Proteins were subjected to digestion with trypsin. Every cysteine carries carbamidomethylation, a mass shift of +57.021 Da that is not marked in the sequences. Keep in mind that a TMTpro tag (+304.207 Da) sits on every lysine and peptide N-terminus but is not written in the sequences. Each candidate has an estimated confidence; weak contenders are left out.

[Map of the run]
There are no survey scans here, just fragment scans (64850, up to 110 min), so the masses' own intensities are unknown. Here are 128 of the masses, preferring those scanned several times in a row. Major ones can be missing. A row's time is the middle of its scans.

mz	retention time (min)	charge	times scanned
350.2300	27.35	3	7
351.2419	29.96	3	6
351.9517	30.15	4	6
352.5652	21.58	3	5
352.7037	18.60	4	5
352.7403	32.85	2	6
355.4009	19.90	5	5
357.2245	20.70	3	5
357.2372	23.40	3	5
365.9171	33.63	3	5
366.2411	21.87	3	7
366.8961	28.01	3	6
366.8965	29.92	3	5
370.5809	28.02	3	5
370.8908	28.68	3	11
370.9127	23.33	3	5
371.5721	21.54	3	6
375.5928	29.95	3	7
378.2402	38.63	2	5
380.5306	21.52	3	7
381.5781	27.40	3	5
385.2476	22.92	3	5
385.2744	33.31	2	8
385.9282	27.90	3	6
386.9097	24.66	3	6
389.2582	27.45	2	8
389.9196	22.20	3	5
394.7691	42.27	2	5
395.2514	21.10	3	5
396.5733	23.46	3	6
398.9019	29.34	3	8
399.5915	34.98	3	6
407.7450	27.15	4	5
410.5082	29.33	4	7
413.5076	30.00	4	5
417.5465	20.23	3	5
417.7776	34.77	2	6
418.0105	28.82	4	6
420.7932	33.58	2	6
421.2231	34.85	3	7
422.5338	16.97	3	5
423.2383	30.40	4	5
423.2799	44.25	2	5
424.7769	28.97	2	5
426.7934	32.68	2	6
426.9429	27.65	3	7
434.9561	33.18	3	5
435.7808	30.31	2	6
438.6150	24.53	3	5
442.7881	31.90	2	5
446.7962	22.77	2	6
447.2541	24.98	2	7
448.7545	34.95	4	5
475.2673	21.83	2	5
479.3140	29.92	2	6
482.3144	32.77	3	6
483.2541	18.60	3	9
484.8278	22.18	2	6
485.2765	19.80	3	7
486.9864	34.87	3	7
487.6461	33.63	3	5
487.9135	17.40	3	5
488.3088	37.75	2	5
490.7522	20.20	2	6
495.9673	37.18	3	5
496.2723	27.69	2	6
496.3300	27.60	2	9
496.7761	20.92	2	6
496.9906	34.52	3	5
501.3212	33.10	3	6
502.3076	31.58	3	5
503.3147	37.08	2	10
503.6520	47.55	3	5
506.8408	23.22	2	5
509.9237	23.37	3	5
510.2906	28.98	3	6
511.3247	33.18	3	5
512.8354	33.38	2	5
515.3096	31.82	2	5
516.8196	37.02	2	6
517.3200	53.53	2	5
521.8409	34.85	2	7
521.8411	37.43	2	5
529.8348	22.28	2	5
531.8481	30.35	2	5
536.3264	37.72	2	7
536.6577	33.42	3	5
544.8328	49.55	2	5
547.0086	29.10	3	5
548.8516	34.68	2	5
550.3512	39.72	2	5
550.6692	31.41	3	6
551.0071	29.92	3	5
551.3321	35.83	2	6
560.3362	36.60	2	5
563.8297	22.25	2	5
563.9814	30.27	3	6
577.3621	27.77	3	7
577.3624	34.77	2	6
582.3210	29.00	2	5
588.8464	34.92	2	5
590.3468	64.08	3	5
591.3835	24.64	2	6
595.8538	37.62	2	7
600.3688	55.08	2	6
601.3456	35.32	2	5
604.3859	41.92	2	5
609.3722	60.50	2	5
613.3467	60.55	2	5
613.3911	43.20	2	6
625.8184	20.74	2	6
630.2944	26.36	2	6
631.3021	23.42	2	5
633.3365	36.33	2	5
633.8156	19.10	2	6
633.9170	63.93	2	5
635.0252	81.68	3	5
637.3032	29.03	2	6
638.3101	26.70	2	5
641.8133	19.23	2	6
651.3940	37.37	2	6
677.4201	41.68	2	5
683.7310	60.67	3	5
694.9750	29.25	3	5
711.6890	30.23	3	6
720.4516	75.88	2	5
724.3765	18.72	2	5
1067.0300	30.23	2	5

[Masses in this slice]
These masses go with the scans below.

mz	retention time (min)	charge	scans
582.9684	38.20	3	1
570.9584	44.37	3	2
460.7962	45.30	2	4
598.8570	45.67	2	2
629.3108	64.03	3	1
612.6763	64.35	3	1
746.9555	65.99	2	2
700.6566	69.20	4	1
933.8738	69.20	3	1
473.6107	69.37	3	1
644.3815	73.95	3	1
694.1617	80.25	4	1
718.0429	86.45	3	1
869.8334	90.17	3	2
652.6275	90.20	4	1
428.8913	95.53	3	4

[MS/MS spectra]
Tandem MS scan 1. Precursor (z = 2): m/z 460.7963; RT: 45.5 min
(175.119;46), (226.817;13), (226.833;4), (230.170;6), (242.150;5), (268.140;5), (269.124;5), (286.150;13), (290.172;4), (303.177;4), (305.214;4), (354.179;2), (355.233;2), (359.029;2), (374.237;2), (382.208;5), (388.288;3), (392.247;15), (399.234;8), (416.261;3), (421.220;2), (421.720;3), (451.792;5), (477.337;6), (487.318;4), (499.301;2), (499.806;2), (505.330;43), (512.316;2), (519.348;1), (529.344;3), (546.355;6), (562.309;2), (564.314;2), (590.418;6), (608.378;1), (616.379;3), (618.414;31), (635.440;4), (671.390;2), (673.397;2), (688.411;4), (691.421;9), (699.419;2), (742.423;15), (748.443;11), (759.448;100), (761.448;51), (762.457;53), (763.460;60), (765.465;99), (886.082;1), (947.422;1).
Top hit: unidentified

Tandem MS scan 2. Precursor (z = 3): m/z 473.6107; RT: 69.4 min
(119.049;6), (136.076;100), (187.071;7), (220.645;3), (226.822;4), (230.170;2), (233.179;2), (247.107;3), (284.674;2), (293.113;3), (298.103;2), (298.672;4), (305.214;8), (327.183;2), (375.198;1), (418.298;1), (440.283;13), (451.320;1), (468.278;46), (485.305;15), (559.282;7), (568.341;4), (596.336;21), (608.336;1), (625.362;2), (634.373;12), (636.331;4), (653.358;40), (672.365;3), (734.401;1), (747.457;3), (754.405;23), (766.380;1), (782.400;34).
Top hit: LTDIISPAER, 90%
Annotated peaks: b3 634.373; cleaved tag 305.214; y5 559.282; b4 747.457; y6 672.365; b1 418.298; y3 375.198

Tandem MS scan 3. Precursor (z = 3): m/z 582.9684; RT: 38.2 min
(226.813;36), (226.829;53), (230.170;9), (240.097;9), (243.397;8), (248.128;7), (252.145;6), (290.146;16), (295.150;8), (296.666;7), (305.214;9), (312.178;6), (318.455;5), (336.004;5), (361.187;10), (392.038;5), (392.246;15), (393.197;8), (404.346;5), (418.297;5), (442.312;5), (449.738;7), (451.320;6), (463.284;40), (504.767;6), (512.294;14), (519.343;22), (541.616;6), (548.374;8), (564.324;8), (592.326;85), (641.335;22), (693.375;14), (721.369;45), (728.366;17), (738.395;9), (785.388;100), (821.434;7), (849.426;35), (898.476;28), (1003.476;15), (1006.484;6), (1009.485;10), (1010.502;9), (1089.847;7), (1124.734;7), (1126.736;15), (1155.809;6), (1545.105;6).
Top hit: SAEEQLGSETVHR, 99%
Annotated peaks: y7 785.388; b3 592.326; b4 721.369; b2 463.284; b5 849.426; y8 898.476; y5 641.335; y6 728.366; b1 392.246; y4 512.294; a4 693.375; cleaved tag 305.214; y2-17 295.150; a3 564.324; y7(2+) 393.197; a5 821.434; y8(2+) 449.738; y9-18(2+) 504.767; y2 312.178

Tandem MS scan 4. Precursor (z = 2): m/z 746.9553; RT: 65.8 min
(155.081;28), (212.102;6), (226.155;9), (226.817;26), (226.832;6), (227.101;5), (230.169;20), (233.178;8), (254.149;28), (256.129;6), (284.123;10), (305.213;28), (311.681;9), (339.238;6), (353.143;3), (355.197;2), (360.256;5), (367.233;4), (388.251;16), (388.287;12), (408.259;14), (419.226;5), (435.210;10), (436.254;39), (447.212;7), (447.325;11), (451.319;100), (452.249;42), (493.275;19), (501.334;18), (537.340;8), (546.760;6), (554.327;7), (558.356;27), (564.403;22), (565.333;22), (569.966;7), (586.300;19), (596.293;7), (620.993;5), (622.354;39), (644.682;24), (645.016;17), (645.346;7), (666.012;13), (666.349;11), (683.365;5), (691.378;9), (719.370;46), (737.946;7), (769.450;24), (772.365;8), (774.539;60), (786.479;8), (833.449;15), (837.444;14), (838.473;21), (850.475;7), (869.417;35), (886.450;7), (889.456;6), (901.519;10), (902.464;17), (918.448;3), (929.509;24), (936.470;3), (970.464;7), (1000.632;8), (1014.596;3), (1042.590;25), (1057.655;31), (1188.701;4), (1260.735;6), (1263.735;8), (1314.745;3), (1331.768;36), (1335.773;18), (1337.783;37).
Top hit: MGPEPIIK, 98%
Annotated peaks: y1 451.319; y4 774.539; b4 719.370; b1 436.254; y7 1057.655; cleaved tag 305.213; b7 1042.590; b6 929.509; y2 564.403; b2 493.275; a1 408.259; internal GPE 284.123; a4 691.378; y6 1000.632; prec-18(2+) 737.946; a7 1014.596

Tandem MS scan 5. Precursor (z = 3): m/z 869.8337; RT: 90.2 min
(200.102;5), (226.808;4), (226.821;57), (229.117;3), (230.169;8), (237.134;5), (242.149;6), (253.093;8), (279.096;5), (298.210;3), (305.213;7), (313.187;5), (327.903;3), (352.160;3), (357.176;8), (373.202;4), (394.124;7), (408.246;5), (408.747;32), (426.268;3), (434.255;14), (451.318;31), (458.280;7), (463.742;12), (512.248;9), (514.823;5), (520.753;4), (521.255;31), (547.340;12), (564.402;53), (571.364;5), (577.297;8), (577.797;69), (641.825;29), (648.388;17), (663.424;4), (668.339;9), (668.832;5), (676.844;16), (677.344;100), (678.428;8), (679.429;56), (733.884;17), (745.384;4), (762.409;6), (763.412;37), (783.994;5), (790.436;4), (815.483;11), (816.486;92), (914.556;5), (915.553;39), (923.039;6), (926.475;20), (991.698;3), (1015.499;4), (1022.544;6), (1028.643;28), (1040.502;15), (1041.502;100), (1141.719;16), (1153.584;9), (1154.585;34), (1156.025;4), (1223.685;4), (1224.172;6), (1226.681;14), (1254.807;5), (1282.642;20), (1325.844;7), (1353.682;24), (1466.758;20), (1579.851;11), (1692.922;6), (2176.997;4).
Top hit: ELTDYDLQALLLVHDLK, 99%
Annotated peaks: b6 1041.502; y4 816.486; y3 679.429; y2 564.402; y5 915.553; b4 763.412; b7 1154.585; y4(2+) 408.747; y1 451.318; y6 1028.643; b9 1353.682; b10 1466.758; b8 1282.642; b5 926.475; b3 648.388; y7 1141.719; b1 434.255; b2 547.340; b11 1579.851; internal HD 253.093; internal DLQ 357.176; y9 1325.844; internal DYD 394.124; y5(2+) 458.280; cleaved tag 305.213; internal LQ 242.149; b12 1692.922; b15(2+) 1022.544; y13(2+) 923.039; internal LQA 313.187; y11(2+) 783.994; y6(2+) 514.823; internal QA 200.102; internal DY 279.096; y8 1254.807; internal VH 237.134; y7(2+) 571.364; y9(2+) 663.424; internal ALL 298.210; internal LQAL 426.268; internal DL 229.117; internal VHD 352.160

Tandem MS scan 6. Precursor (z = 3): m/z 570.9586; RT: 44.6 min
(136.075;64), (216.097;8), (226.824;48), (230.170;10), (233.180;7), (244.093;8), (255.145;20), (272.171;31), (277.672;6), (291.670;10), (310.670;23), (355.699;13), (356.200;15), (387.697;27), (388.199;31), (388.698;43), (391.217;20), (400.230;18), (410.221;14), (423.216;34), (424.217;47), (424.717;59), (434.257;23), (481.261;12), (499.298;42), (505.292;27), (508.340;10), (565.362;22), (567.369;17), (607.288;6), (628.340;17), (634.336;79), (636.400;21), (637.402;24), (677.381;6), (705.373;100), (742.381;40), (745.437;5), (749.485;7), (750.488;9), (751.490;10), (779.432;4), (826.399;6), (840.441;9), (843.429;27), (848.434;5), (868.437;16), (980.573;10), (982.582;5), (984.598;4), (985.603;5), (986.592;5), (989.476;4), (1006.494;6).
Top hit: EAEAYTNEVQPR, 99%
Annotated peaks: b4 705.373; b3 634.336; imm. Y 136.075; y4 499.298; y6 742.381; y2 272.171; b2 505.292; y7 843.429; b1 434.257; y2-17 255.145; y3 400.230; y5 628.340; b5 868.437; a5 840.441; internal NE 244.093; internal TN 216.097; y7-17 826.399; y8 1006.494; a4 677.381; y8-17 989.476

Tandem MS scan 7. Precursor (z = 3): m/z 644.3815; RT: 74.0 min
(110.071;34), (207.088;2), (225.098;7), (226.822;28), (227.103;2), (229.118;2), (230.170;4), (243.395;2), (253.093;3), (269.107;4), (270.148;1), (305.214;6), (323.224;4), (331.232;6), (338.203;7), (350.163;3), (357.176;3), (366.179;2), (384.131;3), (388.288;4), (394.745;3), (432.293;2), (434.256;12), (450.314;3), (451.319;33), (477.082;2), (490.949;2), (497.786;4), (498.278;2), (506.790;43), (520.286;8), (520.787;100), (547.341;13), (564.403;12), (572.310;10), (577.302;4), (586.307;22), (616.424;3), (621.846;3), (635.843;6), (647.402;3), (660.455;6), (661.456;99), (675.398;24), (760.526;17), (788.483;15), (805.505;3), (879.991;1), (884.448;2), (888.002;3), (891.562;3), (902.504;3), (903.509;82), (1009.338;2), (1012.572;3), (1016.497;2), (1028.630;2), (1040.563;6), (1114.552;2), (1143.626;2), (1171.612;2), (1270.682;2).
Top hit: EIQIDHMVPLK, 99%
Annotated peaks: b6(2+) 520.787; y3 661.456; b5 903.509; imm. H 110.071; y1 451.319; b3 675.398; b7(2+) 586.307; y4 760.526; b4 788.483; b2 547.341; y2 564.403; b1 434.256; internal DH-28 225.098; b6 1040.563; y3(2+) 331.232; cleaved tag 305.214; b8(2+) 635.843; internal HM 269.107; b7-18(2+) 577.302; internal DH 253.093; internal QID 357.176; a3 647.402; internal DHM 384.131; a6 1012.572; y5 891.562; b8 1270.682; internal IDH 366.179; y6 1028.630; b7 1171.612; internal ID 229.118

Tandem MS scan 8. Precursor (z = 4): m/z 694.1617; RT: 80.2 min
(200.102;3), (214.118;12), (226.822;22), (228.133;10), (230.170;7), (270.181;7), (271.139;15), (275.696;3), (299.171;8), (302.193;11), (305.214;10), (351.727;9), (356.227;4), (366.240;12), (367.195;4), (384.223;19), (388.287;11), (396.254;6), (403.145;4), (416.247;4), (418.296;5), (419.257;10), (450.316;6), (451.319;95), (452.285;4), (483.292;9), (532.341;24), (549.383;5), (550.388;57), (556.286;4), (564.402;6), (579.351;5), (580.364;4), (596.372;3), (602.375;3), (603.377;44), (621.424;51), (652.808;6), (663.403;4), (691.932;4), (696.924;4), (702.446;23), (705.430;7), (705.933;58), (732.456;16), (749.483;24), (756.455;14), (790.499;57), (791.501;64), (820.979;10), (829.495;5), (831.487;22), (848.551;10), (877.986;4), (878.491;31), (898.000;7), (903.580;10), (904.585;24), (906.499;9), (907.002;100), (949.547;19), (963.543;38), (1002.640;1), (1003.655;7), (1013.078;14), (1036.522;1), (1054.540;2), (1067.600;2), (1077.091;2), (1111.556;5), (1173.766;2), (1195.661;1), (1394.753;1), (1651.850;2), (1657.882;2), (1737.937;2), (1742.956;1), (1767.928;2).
Top hit: NLAVEFKTEDGIVQAVK, 99%
Annotated peaks: b11(2+) 907.002; y1 451.319; b7(2+) 705.933; y2 550.388; y3 621.424; b3 603.377; b12(2+) 963.543; b10(2+) 878.491; b2 532.341; y4 749.483; b4 702.446; b5 831.487; y4-17 732.456; b13(2+) 1013.078; b8(2+) 756.455; internal VQ 228.133; b9(2+) 820.979; b1 419.257; y5 848.551; cleaved tag 305.214; internal VQA 299.171; internal GIV 270.181; b11-18(2+) 898.000; b7-18(2+) 696.924; internal KTE 663.403; internal TEDG 403.145; y2(2+) 275.696; internal QA 200.102

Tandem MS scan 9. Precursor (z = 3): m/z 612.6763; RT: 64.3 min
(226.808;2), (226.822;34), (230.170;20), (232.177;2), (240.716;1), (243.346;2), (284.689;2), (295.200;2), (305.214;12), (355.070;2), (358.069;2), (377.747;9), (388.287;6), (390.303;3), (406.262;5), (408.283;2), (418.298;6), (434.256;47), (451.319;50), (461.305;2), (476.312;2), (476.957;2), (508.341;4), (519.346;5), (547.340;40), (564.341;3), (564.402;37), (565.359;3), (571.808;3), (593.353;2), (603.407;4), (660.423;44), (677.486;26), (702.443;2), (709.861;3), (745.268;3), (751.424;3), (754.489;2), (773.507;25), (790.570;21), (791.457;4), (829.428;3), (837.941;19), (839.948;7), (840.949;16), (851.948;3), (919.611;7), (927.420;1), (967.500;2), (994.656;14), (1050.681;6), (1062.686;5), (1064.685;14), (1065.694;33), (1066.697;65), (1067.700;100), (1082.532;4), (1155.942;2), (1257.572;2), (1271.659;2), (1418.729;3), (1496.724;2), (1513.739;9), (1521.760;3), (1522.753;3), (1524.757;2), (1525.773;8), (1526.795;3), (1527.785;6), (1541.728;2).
Top hit: LFEGSEN(+0.98)FKR, 60% / other, 40%
Annotated peaks: cleaved tag 305.214; y3(2+) 377.747; b1 418.298; b7 1082.532; a1 390.303; y9 1418.729; y9(2+) 709.861; b2 565.359; y7(2+) 571.808; b4 751.424; y3 754.489; y8 1271.659; b6 967.500

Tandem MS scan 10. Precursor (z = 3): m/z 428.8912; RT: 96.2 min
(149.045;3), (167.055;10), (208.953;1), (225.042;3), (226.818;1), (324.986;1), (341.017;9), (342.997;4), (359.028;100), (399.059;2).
Top hit: TMLSEM(+15.99)PR, 20% / TM(+15.99)LSEMPR, 20% / other, 60%
Positional isomers that this scan does not fully resolve.
Annotated peaks for the first candidate: none

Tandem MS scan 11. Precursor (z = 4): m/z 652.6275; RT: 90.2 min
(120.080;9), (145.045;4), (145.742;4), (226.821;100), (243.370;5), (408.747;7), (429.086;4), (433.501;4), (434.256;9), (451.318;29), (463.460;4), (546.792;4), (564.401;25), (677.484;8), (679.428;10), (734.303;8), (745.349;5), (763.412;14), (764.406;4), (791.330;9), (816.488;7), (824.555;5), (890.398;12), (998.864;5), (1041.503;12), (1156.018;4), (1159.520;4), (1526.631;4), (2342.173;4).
Same neutral mass as scan 5, in a different charge state and at about the same time. Shared peaks include scan 5's b1, b4, b6, y1, y2, y3, y4 and y4(2+).
Top hit: ELTDYDLQALLLVHDLK, 90%
Annotated peaks: y1 451.318; y2 564.401; b4 763.412; b6 1041.503; y3 679.428; b1 434.256; y4(2+) 408.747; y4 816.488

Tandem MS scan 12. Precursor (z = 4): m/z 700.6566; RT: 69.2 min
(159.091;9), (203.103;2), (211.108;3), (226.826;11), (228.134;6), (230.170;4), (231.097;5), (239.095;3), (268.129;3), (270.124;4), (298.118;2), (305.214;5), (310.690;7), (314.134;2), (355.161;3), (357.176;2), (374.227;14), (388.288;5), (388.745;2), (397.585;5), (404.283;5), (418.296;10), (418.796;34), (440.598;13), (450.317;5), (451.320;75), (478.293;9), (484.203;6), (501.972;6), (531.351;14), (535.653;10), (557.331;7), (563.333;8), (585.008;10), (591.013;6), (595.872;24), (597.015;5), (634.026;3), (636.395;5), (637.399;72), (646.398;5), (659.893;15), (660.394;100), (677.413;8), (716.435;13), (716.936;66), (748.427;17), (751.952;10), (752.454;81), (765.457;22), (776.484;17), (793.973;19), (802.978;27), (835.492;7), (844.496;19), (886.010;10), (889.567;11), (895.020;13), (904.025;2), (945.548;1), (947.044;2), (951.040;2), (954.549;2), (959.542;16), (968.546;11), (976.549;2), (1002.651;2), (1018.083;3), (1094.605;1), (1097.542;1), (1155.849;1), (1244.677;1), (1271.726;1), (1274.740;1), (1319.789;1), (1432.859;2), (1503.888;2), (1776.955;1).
Top hit: VKPQEELATTTEVQWK, 99%
Annotated peaks: b6(2+) 660.394; b8(2+) 752.454; y1 451.320; y2 637.399; b7(2+) 716.936; b2(2+) 418.796; b9(2+) 802.978; b5(2+) 595.872; y3 765.457; b9-18(2+) 793.973; b10-18(2+) 844.496; y3-17 748.427; b12-18(2+) 959.542; b4(2+) 531.351; b11-18(2+) 895.020; b12(2+) 968.546; imm. W 159.091; y2-17(2+) 310.690; internal VQ 228.134; internal PQEE 484.203; cleaved tag 305.214; b1 404.283; internal TE 231.097; b13(2+) 1018.083; internal PQE 355.161; internal TT 203.103; internal EVQ 357.176; b7 1432.859; b11(2+) 904.025; b8 1503.888; y5-17 976.549; b6 1319.789

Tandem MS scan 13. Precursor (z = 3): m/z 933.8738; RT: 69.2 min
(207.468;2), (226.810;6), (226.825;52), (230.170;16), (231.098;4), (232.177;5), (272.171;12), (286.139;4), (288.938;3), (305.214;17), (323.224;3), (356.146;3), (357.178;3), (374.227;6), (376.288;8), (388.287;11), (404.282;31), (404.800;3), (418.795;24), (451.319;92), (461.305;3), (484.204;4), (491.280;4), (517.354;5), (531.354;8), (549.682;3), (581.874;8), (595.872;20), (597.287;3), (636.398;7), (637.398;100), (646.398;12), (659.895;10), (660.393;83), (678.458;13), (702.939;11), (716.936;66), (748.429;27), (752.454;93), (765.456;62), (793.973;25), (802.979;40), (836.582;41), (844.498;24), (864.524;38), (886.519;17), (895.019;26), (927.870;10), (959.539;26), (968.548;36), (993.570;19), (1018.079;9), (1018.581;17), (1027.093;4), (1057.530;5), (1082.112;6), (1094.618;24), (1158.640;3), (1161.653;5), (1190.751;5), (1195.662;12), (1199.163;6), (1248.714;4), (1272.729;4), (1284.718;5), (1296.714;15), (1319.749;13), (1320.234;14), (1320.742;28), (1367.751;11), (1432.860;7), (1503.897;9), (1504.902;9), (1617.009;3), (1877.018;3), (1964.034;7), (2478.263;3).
Same neutral mass as scan 12, in a different charge state and at about the same time. Recurring here: scan 12's b8, b8(2+), b9(2+), b12(2+), b13(2+), y1, y2 and y3.
Top hit: VKPQEELATTTEVQWK, 99%
Annotated peaks: y2 637.398; b8(2+) 752.454; y1 451.319; b6(2+) 660.393; b7(2+) 716.936; y3 765.456; b2 836.582; b9(2+) 802.979; y4 864.524; b12(2+) 968.548; b1 404.282; y3-17 748.429; b12-18(2+) 959.539; b11-18(2+) 895.019; b9-18(2+) 793.973; b10-18(2+) 844.498; b2(2+) 418.795; y6 1094.618; b5(2+) 595.872; y5 993.570; b13(2+) isotope 1018.581; cleaved tag 305.214; y8 1296.714; y7 1195.662; y9 1367.751; prec-18(3+) 927.870; b13(2+) 1018.079; b8 isotope 1504.902; b8 1503.897; a1 376.288; b4(2+) 531.354; y14 1964.034; b7 1432.860; b14(2+) 1082.112; internal PQEE 484.204; internal TE 231.098; internal EVQ 357.178; internal PQEEL 597.287

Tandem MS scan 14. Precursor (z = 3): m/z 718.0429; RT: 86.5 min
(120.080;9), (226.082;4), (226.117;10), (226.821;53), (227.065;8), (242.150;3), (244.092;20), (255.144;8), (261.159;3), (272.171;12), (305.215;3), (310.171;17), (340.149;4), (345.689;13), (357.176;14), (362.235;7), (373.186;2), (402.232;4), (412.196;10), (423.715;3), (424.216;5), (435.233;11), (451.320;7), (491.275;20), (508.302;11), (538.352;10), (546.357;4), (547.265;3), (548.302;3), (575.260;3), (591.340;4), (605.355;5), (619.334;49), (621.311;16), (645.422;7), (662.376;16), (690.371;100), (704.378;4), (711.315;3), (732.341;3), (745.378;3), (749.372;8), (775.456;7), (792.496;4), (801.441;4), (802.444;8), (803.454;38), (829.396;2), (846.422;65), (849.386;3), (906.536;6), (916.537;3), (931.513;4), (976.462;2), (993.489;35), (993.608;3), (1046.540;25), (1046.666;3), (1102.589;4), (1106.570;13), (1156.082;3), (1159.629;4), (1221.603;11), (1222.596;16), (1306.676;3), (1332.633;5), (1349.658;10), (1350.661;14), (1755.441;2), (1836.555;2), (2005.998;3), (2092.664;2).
Top hit: GEQAIQDIFPQWYPR, 99%
Annotated peaks: b4 690.371; y6 846.422; b3 619.334; b5 803.454; y7 993.489; b7 1046.540; internal QD 244.092; b2 491.275; a4 662.376; y9 isotope 1222.596; y4 621.311; y10 isotope 1350.661; internal IQD 357.176; y8 1106.570; y2 272.171; y9 1221.603; y3 435.233; internal PQW 412.196; internal PQ 226.117; y10 1349.658; imm. F 120.080; y5 749.372; y2-17 255.144; b1 362.235; a5 775.456; y10-17 1332.633; a3 591.340; b8 1159.629; b6 931.513; y5-17 732.341; internal PQWY 575.260; cleaved tag 305.215; internal IF 261.159; y6(2+) 423.715; internal IQ 242.150; y7-17 976.462; internal FPQ 373.186; y6-17 829.396

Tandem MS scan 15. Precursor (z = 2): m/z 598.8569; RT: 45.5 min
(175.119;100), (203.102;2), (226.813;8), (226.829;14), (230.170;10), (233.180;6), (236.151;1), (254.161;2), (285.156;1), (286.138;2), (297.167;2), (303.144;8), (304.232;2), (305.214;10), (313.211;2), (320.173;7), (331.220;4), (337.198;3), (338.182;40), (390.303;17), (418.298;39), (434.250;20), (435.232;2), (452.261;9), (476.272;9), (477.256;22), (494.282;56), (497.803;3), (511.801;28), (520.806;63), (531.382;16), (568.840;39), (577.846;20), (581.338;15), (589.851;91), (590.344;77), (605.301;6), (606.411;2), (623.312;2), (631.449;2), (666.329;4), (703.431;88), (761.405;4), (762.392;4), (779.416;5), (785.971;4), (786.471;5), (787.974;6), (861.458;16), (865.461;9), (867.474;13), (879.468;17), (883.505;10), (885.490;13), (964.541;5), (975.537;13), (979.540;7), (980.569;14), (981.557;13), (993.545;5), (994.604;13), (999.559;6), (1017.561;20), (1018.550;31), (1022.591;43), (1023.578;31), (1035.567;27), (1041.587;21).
Top hit: IIGDYRR, 85% / other, 15%
Annotated peaks: y1 175.119; prec-18(2+) 589.851; b4 703.431; prec-17(2+) 590.344; y3 494.282; b6 1022.591; b1 418.298; b6(2+) 511.801; y3-17 477.256; a1 390.303; b2 531.382; a6 994.604; cleaved tag 305.214; y3-18 476.272; internal YR 320.173; y6 779.416; y5 666.329; y2 331.220; y6-17 762.392; y6-18 761.405; y2-18 313.211; internal IGD 286.138

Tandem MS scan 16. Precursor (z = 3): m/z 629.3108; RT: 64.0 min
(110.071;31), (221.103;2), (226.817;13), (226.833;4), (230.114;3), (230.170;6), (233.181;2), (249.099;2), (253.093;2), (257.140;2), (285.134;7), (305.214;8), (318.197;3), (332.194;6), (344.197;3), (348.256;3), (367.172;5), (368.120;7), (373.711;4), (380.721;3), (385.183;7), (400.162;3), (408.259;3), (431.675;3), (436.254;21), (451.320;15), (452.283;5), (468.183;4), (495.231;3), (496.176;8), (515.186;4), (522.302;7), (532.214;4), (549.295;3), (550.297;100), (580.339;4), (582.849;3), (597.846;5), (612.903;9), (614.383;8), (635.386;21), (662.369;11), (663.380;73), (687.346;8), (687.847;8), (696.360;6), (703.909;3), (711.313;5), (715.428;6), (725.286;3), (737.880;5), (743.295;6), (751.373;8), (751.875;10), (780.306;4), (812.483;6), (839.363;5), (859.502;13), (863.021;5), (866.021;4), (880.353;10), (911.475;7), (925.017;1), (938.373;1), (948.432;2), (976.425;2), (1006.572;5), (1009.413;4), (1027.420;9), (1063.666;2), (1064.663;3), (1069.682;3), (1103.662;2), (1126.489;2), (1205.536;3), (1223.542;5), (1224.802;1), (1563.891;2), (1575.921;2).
Top hit: MNIPVFHDDQHGTA, 99%
Annotated peaks: b2 550.297; b3 663.380; imm. H 110.071; b1 436.254; a3 635.386; b5 859.502; y8 880.353; b10(2+) isotope 751.875; y9 1027.420; internal HDDQ 496.176; b9(2+) isotope 687.847; b10(2+) 751.373; b9(2+) 687.346; cleaved tag 305.214; a2 522.302; y4 385.183; internal FH 285.134; internal HDD 368.120; y7 743.295; y11 1223.542; y4-18 367.172; b6 1006.572; internal PVFHDD 711.313; y9-18 1009.413; internal FHDD 515.186; y7-18 725.286; y3-18 230.114; y5-18 495.231; y8-18(2+) 431.675; y11-18 1205.536; internal PVF 344.197; internal FHD 400.162; a1 408.259; internal HD 253.093; internal FH-28 257.140; y10 1126.489

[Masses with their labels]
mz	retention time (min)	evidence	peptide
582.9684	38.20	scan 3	SAEEQLGSETVHR
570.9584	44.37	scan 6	EAEAYTNEVQPR
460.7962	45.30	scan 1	not assigned
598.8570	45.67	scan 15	IIGDYRR
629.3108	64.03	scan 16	MNIPVFHDDQHGTA
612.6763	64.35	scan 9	LFEGSEN(+0.98)FKR (uncertain)
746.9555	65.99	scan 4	MGPEPIIK
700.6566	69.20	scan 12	VKPQEELATTTEVQWK
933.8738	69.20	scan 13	VKPQEELATTTEVQWK
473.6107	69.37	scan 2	LTDIISPAER
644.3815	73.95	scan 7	EIQIDHMVPLK
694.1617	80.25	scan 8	NLAVEFKTEDGIVQAVK
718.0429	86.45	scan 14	GEQAIQDIFPQWYPR
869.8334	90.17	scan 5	ELTDYDLQALLLVHDLK
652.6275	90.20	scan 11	ELTDYDLQALLLVHDLK
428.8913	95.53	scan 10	TMLSEM(+15.99)PR (only a guess)